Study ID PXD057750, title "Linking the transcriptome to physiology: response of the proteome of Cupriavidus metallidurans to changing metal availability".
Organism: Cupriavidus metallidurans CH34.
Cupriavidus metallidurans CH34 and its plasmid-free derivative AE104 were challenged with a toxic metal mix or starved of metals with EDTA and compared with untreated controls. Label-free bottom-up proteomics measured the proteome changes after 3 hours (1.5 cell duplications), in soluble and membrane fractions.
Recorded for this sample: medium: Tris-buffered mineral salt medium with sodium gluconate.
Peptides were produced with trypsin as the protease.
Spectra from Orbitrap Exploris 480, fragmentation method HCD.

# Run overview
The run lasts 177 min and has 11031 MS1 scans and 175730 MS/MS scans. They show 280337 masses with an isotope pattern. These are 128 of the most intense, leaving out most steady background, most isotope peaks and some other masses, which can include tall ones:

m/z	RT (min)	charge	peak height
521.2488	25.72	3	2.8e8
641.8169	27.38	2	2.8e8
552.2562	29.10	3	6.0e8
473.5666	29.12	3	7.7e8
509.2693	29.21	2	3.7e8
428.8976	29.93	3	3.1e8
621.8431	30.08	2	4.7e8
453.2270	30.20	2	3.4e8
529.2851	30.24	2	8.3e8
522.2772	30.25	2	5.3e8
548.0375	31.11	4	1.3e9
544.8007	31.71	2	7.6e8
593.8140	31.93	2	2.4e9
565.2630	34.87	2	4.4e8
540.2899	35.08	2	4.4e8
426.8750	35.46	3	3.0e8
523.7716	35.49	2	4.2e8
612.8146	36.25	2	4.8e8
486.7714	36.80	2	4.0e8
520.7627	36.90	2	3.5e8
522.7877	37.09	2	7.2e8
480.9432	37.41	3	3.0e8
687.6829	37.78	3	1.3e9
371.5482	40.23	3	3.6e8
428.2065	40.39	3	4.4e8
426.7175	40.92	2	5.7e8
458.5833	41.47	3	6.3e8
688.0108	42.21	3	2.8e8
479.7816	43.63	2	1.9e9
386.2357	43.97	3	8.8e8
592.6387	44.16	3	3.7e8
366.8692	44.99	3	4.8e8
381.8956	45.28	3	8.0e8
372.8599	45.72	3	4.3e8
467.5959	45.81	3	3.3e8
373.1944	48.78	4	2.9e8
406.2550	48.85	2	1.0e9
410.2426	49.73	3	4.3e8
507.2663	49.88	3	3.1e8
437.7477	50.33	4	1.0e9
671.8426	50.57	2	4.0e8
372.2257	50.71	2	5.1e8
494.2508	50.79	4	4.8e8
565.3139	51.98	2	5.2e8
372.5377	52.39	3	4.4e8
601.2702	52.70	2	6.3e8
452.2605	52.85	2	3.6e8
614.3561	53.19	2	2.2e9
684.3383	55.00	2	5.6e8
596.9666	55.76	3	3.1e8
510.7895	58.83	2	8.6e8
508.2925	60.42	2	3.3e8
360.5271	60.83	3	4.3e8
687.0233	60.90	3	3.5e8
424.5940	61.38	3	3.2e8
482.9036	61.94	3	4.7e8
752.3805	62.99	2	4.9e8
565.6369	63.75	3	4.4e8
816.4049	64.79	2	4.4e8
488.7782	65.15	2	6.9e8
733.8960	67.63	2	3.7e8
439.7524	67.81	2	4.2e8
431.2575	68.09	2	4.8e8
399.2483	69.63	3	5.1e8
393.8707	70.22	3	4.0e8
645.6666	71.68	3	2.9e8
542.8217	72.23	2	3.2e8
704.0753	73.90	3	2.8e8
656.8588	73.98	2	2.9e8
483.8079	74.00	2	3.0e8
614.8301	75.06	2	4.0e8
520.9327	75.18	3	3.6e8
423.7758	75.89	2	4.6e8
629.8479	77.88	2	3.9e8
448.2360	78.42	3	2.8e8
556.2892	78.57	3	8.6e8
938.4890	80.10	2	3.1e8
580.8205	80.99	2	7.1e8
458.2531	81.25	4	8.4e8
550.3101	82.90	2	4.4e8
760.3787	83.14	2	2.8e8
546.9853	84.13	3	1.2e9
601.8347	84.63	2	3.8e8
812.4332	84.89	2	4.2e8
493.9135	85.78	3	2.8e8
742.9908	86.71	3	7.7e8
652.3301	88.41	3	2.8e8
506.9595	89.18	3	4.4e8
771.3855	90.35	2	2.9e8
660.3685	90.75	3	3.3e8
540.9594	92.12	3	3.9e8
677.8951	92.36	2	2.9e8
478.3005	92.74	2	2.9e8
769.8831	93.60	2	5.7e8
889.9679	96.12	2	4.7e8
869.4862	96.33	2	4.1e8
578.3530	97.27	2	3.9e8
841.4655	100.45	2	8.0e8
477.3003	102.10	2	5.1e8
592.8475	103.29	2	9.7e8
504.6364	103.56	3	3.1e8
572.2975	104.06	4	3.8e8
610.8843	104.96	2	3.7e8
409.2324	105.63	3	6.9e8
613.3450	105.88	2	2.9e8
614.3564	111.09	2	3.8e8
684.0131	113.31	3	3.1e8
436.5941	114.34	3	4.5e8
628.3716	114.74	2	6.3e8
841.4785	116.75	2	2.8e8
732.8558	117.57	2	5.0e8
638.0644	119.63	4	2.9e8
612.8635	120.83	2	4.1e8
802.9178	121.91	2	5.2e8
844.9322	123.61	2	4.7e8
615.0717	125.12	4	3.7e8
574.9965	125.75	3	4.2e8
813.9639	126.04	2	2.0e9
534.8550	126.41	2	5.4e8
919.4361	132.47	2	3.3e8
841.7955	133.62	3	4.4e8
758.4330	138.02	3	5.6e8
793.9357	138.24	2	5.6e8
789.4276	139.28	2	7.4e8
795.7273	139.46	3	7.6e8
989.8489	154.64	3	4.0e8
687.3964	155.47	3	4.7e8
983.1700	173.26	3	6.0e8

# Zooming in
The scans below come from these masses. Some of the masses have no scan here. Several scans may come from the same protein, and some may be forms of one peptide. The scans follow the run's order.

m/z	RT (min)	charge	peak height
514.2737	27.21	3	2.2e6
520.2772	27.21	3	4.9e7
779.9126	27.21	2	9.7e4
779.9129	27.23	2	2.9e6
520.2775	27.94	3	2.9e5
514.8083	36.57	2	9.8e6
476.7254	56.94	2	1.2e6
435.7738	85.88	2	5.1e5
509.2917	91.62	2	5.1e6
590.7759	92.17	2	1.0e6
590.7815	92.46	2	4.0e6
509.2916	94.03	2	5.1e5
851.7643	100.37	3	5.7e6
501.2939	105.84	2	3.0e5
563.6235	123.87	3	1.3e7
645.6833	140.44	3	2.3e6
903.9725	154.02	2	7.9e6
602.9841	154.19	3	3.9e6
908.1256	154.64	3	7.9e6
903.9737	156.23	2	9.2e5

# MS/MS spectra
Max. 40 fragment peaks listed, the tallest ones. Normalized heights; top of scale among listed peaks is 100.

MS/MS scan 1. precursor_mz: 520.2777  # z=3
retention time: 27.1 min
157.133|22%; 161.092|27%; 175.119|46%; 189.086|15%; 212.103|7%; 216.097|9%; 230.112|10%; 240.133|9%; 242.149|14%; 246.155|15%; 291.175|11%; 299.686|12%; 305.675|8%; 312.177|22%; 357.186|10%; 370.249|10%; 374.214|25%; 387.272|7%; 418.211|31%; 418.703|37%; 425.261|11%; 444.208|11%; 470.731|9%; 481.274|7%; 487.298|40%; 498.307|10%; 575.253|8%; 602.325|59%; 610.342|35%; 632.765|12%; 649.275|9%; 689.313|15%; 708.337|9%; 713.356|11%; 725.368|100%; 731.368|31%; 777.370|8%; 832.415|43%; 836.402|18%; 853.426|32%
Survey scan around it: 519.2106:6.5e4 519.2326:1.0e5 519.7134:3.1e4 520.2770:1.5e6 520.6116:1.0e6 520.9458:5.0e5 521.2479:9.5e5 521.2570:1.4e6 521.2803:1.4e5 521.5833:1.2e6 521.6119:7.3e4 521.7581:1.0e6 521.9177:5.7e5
Likeliest peptide: KQLQTQTEDLQAR
Match probability: 99%
From: Serine--tRNA ligase (serS, Q1LQJ5)
Annotated peaks:
m/z 175.119: y1 +R
m/z 246.155: y2 +A
m/z 374.214: y3 +Q
m/z 487.298: y4 +L
m/z 602.325: y5 +D
m/z 731.368: y6 +E
m/z 832.415: y7 +T
m/z 370.249: b3 +KQL
m/z 498.307: b4 +Q
m/z 357.186: y3-17
m/z 713.356: y6-18
m/z 240.133: b2-17
m/z 481.274: b4-17
m/z 291.175: b5-18^2+
m/z 212.103: int. QT-18
m/z 230.112: int. QT
m/z 242.149: int. QL

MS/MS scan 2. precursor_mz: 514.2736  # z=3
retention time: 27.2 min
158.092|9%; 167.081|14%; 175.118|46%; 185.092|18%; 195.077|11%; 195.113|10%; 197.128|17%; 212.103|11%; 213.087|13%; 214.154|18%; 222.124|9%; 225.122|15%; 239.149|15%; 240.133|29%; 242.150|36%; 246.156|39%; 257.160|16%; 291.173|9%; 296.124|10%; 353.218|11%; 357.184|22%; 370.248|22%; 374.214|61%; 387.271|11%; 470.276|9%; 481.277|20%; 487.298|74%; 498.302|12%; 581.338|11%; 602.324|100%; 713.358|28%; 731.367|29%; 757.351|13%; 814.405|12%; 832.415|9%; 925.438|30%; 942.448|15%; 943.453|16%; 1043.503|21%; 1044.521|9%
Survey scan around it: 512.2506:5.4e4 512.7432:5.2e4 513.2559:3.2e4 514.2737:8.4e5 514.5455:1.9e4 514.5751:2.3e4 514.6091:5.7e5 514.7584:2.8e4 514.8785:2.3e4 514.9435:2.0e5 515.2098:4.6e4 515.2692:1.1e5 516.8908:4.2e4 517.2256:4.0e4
Likeliest peptide: no peptide assigned

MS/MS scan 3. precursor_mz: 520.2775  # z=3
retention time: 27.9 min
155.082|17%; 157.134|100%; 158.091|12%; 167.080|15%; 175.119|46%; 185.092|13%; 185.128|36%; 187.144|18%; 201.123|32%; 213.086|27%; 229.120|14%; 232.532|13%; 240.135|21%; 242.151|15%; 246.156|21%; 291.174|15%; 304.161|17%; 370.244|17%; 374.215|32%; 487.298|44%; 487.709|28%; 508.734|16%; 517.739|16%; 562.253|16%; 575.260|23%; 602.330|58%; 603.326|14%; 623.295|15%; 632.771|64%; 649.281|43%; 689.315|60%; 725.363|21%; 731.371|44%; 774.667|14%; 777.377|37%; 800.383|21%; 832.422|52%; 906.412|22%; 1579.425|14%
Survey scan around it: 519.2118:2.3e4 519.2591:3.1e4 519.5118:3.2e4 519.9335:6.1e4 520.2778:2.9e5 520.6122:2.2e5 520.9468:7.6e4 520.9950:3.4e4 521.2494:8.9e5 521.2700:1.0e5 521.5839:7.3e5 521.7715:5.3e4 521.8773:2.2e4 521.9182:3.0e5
The same precursor as scan 1. Recurring here: that scan's b3, y1, y2, y3, y4, y5, y6 and y7.
Likeliest peptide: KQLQTQTEDLQAR
Match probability: 99%
From: Serine--tRNA ligase (serS, Q1LQJ5)
Annotated peaks:
m/z 175.119: y1 +R
m/z 246.156: y2 +A
m/z 374.215: y3 +Q
m/z 487.298: y4 +L
m/z 602.330: y5 +D
m/z 731.371: y6 +E
m/z 832.422: y7 +T
m/z 370.244: b3 +KQL
m/z 158.091: y1-17
m/z 240.135: b2-17
m/z 291.174: b5-18^2+

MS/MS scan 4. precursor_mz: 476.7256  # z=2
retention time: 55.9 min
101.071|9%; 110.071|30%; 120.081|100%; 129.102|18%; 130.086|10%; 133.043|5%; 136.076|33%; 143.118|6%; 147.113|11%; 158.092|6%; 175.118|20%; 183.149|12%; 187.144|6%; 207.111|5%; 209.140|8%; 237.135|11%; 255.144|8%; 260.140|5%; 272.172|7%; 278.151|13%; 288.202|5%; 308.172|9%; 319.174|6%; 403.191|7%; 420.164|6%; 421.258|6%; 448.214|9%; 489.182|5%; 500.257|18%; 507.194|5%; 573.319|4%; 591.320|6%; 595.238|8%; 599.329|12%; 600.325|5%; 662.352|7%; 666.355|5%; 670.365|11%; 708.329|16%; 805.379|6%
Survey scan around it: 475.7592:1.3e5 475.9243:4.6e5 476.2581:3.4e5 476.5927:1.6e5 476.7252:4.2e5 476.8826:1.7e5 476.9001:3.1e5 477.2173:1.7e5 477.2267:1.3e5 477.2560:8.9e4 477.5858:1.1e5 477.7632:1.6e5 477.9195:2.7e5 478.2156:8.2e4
Likeliest peptide: FPLSDDMK
Match probability: 99%
From: Glutamate and aspartate transporter subunit periplasmic-binding component of ABC superfamily (gltI, Q1LRE1)
Annotated peaks:
m/z 147.113: y1 +K
m/z 278.151: y2 +M
m/z 595.238: y5 +SDD
m/z 708.329: y6 +L
m/z 805.379: y7 +P
m/z 403.191: y7^2+
m/z 129.102: y1-18
m/z 130.086: y1-17
m/z 260.140: y2-18
m/z 120.081: Imm-F

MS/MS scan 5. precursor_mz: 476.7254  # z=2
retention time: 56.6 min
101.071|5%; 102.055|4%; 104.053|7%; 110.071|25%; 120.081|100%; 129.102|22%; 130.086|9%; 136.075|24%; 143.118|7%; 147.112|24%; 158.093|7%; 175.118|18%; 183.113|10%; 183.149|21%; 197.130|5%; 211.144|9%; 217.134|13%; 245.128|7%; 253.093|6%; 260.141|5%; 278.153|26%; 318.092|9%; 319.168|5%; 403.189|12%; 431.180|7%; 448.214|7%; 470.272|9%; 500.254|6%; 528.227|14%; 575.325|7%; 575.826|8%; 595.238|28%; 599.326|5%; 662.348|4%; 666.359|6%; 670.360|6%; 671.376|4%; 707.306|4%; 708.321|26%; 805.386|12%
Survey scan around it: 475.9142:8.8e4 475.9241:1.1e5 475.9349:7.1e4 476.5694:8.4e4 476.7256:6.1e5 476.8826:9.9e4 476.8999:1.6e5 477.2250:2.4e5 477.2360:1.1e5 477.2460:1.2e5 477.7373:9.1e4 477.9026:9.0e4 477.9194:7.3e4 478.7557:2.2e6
Same precursor as scan 4. Recurring here: that scan's y1, y2, y5, y6 and y7^2+.
Likeliest peptide: FPLSDDMK
Match probability: 99%
From: Glutamate and aspartate transporter subunit periplasmic-binding component of ABC superfamily (gltI, Q1LRE1)
Annotated peaks:
m/z 147.112: y1 +K
m/z 278.153: y2 +M
m/z 595.238: y5 +SDD
m/z 708.321: y6 +L
m/z 403.189: y7^2+ +P
m/z 245.128: b2 +FP
m/z 129.102: y1-18
m/z 130.086: y1-17
m/z 260.141: y2-18
m/z 217.134: a2
m/z 183.149: int. PL-28
m/z 211.144: int. PL
m/z 318.092: int. SDD
m/z 528.227: int. PLSDD
m/z 104.053: Imm-M
m/z 120.081: Imm-F

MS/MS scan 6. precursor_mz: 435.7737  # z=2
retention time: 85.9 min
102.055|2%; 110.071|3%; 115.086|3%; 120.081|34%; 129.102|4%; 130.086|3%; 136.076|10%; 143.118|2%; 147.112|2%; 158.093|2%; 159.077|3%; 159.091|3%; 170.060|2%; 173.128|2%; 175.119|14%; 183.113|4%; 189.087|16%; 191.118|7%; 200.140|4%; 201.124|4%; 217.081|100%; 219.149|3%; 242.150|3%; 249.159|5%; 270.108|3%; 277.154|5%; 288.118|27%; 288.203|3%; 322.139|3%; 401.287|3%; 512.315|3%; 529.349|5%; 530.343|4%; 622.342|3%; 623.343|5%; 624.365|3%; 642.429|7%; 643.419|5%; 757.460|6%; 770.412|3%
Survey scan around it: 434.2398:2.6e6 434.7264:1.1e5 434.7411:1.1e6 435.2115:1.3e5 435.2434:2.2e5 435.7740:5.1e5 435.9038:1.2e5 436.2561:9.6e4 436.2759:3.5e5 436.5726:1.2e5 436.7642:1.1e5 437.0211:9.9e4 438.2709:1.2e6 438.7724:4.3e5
Likeliest peptide: LDIQLLR
Match probability: 90%
From: Serine--tRNA ligase (serS, Q1LQJ5)
Annotated peaks:
m/z 175.119: y1 +R
m/z 288.203: y2 +L
m/z 401.287: y3 +L
m/z 529.349: y4 +Q
m/z 642.429: y5 +I
m/z 757.460: y6 +D
m/z 158.093: y1-17
m/z 512.315: y4-17
m/z 201.124: a2

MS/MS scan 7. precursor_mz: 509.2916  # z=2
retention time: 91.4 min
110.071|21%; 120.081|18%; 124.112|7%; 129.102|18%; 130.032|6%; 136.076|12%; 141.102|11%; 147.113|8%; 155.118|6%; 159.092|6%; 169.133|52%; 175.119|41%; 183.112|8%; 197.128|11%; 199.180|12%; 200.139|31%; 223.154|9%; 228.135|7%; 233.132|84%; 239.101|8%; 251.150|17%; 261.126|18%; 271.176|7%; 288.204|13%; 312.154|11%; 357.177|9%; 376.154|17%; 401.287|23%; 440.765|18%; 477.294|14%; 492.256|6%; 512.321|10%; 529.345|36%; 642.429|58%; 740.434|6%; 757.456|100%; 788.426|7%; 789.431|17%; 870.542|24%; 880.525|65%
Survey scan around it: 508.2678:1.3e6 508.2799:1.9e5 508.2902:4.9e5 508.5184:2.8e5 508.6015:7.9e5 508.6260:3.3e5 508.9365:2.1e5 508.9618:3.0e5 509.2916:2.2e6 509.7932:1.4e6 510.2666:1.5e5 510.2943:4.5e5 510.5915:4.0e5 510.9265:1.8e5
Relative to scan 6, this peptide measures about 147.04 Da heavier. Shared peaks include that scan's y1, y2, y3, y4, y5 and y6.
Likeliest peptide: M[+15.9949]LDIQLLR
Match probability: 99%
From: Serine--tRNA ligase (serS, Q1LQJ5)
Annotated peaks:
m/z 175.119: y1 +R
m/z 288.204: y2 +L
m/z 401.287: y3 +L
m/z 529.345: y4 +Q
m/z 642.429: y5 +I
m/z 757.456: y6 +D
m/z 870.542: y7 +L
m/z 261.126: b2 +M[+15.9949]L
m/z 376.154: b3 +D
m/z 271.176: y2-17
m/z 512.321: y4-17
m/z 740.434: y6-17
m/z 197.128: b2-64
m/z 312.154: b3-64
m/z 233.132: a2
m/z 477.294: p-64^2+
m/z 357.177: int. DIQ

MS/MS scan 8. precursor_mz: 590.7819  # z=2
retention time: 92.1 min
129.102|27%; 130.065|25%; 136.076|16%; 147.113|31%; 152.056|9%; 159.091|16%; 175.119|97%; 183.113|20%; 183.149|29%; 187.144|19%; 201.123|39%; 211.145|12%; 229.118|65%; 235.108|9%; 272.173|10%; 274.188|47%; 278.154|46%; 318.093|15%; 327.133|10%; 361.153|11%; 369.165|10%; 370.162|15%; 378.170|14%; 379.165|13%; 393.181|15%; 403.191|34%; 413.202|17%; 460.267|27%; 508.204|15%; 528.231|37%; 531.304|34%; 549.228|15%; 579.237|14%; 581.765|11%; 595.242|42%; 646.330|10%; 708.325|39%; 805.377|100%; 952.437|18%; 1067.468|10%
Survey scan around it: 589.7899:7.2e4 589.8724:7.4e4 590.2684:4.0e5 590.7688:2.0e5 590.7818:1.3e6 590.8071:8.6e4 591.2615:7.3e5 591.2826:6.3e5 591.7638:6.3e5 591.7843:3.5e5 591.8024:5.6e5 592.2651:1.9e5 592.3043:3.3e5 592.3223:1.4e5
Compared with scan 4, this peptide measures about 228.11 Da heavier. Shared peaks include that scan's y1, y2, y5, y6, y7 and y7^2+.
Likeliest peptide: LDFPLSDDMK
Match probability: 99%
From: Glutamate and aspartate transporter subunit periplasmic-binding component of ABC superfamily (gltI, Q1LRE1)
Annotated peaks:
m/z 147.113: y1 +K
m/z 278.154: y2 +M
m/z 393.181: y3 +D
m/z 508.204: y4 +D
m/z 595.242: y5 +S
m/z 708.325: y6 +L
m/z 805.377: y7 +P
m/z 403.191: y7^2+
m/z 952.437: y8 +F
m/z 1067.468: y9 +D
m/z 229.118: b2 +LD
m/z 129.102: y1-18
m/z 201.123: a2
m/z 183.149: int. PL-28
m/z 211.145: int. PL
m/z 318.093: int. SDD
m/z 413.202: int. PLSD
m/z 528.231: int. PLSDD

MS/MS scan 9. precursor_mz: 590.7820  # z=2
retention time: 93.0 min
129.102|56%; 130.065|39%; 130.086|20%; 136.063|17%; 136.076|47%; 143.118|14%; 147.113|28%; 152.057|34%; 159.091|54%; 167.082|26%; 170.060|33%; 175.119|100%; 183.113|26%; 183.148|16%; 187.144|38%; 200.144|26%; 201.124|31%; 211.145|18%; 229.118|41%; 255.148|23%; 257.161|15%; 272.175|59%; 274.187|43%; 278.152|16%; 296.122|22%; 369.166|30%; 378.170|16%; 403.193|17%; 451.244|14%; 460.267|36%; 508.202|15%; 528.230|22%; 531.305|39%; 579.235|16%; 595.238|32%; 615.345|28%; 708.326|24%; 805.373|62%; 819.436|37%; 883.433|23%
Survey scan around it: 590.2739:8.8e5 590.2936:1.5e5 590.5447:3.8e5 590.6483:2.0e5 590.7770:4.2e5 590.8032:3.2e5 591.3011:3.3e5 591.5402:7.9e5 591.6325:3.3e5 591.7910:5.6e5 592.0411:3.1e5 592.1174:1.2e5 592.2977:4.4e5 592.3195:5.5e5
Same precursor as scan 8. Recurring here: scan 8's b2, y1, y2, y4, y5, y6, y7 and y7^2+.
Likeliest peptide: LDFPLSDDMK
Match probability: 99%
From: Glutamate and aspartate transporter subunit periplasmic-binding component of ABC superfamily (gltI, Q1LRE1)
Annotated peaks:
m/z 147.113: y1 +K
m/z 278.152: y2 +M
m/z 508.202: y4 +DD
m/z 595.238: y5 +S
m/z 708.326: y6 +L
m/z 805.373: y7 +P
m/z 403.193: y7^2+
m/z 229.118: b2 +LD
m/z 129.102: y1-18
m/z 130.086: y1-17
m/z 201.124: a2
m/z 528.230: int. PLSDD

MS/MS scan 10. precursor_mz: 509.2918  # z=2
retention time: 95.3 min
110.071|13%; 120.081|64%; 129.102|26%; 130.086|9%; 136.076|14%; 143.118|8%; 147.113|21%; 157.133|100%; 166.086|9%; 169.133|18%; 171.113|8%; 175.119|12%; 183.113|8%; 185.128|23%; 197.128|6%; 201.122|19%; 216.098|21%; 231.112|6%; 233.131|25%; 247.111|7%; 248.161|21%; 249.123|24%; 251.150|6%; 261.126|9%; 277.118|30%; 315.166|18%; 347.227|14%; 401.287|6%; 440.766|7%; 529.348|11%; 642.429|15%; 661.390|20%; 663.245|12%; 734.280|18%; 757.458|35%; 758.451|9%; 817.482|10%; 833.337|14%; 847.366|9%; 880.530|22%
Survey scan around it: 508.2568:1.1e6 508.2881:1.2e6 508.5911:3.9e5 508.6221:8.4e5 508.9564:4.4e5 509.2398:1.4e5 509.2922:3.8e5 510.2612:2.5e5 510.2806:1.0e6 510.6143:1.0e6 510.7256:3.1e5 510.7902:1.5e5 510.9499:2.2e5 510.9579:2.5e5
The same precursor as scan 7, but 4 min later. The peaks in common include that scan's b2, y1, y3, y4, y5 and y6.
Likeliest peptide: M[+15.9949]LDIQLLR
Match probability: 99%
From: Serine--tRNA ligase (serS, Q1LQJ5)
Annotated peaks:
m/z 175.119: y1 +R
m/z 401.287: y3 +LL
m/z 529.348: y4 +Q
m/z 642.429: y5 +I
m/z 757.458: y6 +D
m/z 261.126: b2 +M[+15.9949]L
m/z 197.128: b2-64
m/z 233.131: a2

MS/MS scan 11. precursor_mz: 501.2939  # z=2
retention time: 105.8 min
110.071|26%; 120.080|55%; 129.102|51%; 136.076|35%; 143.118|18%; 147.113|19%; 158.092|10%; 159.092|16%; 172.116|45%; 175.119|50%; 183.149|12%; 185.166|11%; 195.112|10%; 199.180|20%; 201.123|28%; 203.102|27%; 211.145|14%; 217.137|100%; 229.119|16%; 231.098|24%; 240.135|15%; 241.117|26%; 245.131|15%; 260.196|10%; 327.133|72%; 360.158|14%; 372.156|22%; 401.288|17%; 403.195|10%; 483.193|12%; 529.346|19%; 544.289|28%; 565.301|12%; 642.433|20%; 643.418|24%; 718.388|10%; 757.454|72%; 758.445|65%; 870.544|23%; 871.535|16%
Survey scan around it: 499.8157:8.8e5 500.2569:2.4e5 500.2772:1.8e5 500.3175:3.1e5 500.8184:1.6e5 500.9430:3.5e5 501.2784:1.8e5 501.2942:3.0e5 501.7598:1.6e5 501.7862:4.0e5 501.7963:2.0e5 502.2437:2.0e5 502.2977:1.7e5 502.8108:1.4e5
Relative to scan 7, the neutral mass is about 16.00 Da lighter. Recurring here: that scan's y1, y3, y4, y5, y6 and y7. Shifted by that mass: scan 7's b2 to 245.131, b3 to 360.158.
Likeliest peptide: MLDIQLLR
Match probability: 99%
From: Serine--tRNA ligase (serS, Q1LQJ5)
Annotated peaks:
m/z 175.119: y1 +R
m/z 401.288: y3 +LL
m/z 529.346: y4 +Q
m/z 642.433: y5 +I
m/z 757.454: y6 +D
m/z 870.544: y7 +L
m/z 245.131: b2 +ML
m/z 360.158: b3 +D
m/z 158.092: y1-17
m/z 217.137: a2

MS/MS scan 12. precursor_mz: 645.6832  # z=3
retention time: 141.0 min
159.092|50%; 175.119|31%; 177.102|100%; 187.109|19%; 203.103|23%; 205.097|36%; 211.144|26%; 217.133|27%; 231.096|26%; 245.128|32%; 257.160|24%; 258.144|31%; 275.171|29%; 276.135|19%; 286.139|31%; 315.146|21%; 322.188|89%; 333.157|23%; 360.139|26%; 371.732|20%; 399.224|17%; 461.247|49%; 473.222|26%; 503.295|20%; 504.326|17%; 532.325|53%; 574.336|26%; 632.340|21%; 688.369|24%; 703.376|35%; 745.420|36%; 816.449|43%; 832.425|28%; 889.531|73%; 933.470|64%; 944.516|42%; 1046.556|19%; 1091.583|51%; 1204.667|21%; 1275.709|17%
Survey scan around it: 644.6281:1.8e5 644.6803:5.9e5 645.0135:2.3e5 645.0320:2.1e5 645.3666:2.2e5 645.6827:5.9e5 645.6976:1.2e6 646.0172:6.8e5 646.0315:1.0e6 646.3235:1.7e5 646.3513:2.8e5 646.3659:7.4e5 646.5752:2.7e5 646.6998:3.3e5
Likeliest peptide: GFQLDVALFQALEAERK
Match probability: 99%
From: Serine--tRNA ligase (serS, Q1LQJ5)
Annotated peaks:
m/z 503.295: y4
m/z 632.340: y5 +E
m/z 745.420: y6 +L
m/z 816.449: y7 +A
m/z 944.516: y8 +Q
m/z 1091.583: y9 +F
m/z 1204.667: y10 +L
m/z 1275.709: y11 +A
m/z 205.097: b2 +GF
m/z 333.157: b3 +Q
m/z 315.146: b3-18
m/z 177.102: a2
m/z 286.139: int. DVA
m/z 399.224: int. LDVA

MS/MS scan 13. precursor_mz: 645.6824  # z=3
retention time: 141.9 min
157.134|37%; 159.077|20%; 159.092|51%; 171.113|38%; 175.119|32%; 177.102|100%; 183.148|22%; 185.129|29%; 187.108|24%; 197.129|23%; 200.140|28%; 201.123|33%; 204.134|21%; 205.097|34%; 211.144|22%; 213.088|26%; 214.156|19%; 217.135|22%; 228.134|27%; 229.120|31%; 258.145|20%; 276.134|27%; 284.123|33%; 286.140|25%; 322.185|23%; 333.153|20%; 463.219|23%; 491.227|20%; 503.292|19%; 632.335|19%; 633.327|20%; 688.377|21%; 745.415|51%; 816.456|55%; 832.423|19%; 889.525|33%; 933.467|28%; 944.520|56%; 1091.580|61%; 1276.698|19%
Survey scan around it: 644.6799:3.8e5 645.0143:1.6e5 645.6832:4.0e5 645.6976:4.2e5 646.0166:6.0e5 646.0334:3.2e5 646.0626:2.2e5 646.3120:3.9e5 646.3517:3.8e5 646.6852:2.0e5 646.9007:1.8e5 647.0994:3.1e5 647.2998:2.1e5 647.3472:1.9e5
The same precursor as scan 12. Shared peaks include that scan's b2, b3, y4, y5, y6, y7, y8 and y9.
Likeliest peptide: GFQLDVALFQALEAERK
Match probability: 99%
From: Serine--tRNA ligase (serS, Q1LQJ5)
Annotated peaks:
m/z 503.292: y4
m/z 632.335: y5 +E
m/z 745.415: y6 +L
m/z 816.456: y7 +A
m/z 944.520: y8 +Q
m/z 1091.580: y9 +F
m/z 205.097: b2 +GF
m/z 333.153: b3 +Q
m/z 177.102: a2
m/z 286.140: int. DVA

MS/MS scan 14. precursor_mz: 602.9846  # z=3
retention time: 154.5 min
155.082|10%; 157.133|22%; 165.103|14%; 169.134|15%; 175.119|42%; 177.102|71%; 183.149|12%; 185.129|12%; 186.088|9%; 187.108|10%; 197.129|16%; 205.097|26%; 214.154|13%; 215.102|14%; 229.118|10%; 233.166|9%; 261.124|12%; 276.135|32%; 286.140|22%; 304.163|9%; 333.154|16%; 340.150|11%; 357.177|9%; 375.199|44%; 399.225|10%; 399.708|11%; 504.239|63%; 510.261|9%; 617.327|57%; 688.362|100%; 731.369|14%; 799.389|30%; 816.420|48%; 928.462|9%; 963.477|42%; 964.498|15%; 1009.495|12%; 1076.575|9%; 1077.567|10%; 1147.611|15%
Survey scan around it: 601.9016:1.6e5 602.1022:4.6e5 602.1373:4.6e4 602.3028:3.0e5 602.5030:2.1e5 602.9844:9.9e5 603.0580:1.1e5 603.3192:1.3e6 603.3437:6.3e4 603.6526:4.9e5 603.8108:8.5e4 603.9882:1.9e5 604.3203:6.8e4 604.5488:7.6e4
Relative to scan 13, the neutral mass is about 128.09 Da lighter. Shared peaks include scan 13's b2 and b3. Moved by the same mass: scan 13's y4 to 375.199 (y3 here), y5 to 504.239 (y4 here), y6 to 617.327 (y5 here), y7 to 688.362 (y6 here), y8 to 816.420 (y7 here).
Likeliest peptide: GFQLDVALFQALEAER
Match probability: 99%
From: Serine--tRNA ligase (serS, Q1LQJ5)
Annotated peaks:
m/z 175.119: y1 +R
m/z 304.163: y2 +E
m/z 375.199: y3 +A
m/z 504.239: y4 +E
m/z 617.327: y5 +L
m/z 688.362: y6 +A
m/z 816.420: y7 +Q
m/z 963.477: y8 +F
m/z 1076.575: y9 +L
m/z 1147.611: y10 +A
m/z 205.097: b2 +GF
m/z 333.154: b3 +Q
m/z 731.369: b7
m/z 799.389: y7-17
m/z 399.708: y7-18^2+
m/z 177.102: a2
m/z 157.133: int. AL-28
m/z 185.129: int. AL
m/z 187.108: int. DV-28
m/z 215.102: int. DV
m/z 229.118: int. LD
m/z 276.135: int. FQ
m/z 286.140: int. DVA
m/z 357.177: int. QLD
m/z 399.225: int. LDVA

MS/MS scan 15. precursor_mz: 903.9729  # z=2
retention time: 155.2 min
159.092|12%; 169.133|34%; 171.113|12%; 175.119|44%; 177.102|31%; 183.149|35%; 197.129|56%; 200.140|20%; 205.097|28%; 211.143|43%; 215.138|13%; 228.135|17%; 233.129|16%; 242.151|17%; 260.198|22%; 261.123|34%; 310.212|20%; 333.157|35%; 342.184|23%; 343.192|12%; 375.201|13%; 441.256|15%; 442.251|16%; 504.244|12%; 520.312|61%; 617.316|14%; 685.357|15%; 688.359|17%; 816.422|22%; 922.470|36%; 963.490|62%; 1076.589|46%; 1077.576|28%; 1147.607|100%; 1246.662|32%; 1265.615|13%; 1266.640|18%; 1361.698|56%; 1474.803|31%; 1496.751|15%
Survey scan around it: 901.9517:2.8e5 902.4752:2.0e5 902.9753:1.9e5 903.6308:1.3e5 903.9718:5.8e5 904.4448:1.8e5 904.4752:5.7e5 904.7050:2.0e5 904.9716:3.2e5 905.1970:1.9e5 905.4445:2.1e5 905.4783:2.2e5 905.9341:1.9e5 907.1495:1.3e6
Same neutral mass as scan 14, in a different charge state. The peaks in common include scan 14's y3, y4, y5, y6, y7, y8, y9 and y10.
Likeliest peptide: GFQLDVALFQALEAER
Match probability: 99%
From: Serine--tRNA ligase (serS, Q1LQJ5)
Annotated peaks:
m/z 175.119: y1 +R
m/z 375.201: y3 +AE
m/z 504.244: y4 +E
m/z 617.316: y5 +L
m/z 688.359: y6 +A
m/z 816.422: y7 +Q
m/z 963.490: y8 +F
m/z 1076.589: y9 +L
m/z 1147.607: y10 +A
m/z 1246.662: y11 +V
m/z 1361.698: y12 +D
m/z 1474.803: y13 +L
m/z 205.097: b2 +GF
m/z 333.157: b3 +Q
m/z 177.102: a2
m/z 171.113: int. VA
m/z 242.151: int. QL

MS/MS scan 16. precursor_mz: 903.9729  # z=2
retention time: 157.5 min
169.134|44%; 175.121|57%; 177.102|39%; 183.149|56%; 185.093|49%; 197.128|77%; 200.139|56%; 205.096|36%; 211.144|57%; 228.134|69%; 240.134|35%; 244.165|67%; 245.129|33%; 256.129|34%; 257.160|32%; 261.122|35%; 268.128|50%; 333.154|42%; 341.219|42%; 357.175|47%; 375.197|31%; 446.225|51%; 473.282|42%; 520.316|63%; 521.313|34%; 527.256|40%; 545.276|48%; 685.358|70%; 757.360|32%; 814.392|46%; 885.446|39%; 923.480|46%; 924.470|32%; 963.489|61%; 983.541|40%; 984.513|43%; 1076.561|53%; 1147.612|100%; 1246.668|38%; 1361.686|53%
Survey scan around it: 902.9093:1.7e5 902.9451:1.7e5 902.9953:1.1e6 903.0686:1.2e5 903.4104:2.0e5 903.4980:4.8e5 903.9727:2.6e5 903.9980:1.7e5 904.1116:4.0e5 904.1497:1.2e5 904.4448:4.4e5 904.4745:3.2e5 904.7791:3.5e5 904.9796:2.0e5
Same precursor as scan 15, but 2 min later. Shared peaks include that scan's b2, b3, y1, y3, y8, y10, y11 and y12.
Likeliest peptide: GFQLDVALFQALEAER
Match probability: 99%
From: Serine--tRNA ligase (serS, Q1LQJ5)
Annotated peaks:
m/z 175.121: y1 +R
m/z 375.197: y3 +AE
m/z 963.489: y8
m/z 1076.561: y9 +L
m/z 1147.612: y10 +A
m/z 1246.668: y11 +V
m/z 1361.686: y12 +D
m/z 205.096: b2 +GF
m/z 333.154: b3 +Q
m/z 177.102: a2
m/z 357.175: int. QLD

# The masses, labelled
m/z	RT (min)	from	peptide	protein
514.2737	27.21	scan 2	unlabelled	-
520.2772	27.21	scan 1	KQLQTQTEDLQAR	serS
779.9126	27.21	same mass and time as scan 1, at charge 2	KQLQTQTEDLQAR	serS
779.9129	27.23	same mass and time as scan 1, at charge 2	KQLQTQTEDLQAR	serS
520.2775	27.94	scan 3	KQLQTQTEDLQAR	serS
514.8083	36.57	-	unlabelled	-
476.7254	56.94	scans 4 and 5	FPLSDDMK	gltI
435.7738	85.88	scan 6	LDIQLLR	serS
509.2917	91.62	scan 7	M[+15.9949]LDIQLLR	serS
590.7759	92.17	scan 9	LDFPLSDDMK	gltI
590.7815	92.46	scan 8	LDFPLSDDMK	gltI
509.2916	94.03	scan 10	M[+15.9949]LDIQLLR	serS
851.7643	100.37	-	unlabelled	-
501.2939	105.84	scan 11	MLDIQLLR	serS
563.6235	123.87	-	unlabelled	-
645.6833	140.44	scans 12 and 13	GFQLDVALFQALEAERK	serS
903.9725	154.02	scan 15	GFQLDVALFQALEAER	serS
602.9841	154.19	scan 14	GFQLDVALFQALEAER	serS
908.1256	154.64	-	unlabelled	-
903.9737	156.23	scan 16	GFQLDVALFQALEAER	serS

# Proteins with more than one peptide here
- Scans 1, 3, 6, 7, 10, 11, 12, 13, 14, 15 and 16: 5 peptides of Serine--tRNA ligase (serS, Q1LQJ5). These scans cover residues 1-8 and 22-50 of its 435 residues.
- Scans 4, 5, 8 and 9: 2 peptides of Glutamate and aspartate transporter subunit periplasmic-binding component of ABC superfamily (gltI, Q1LRE1). These scans cover residues 278-287 of its 299 residues.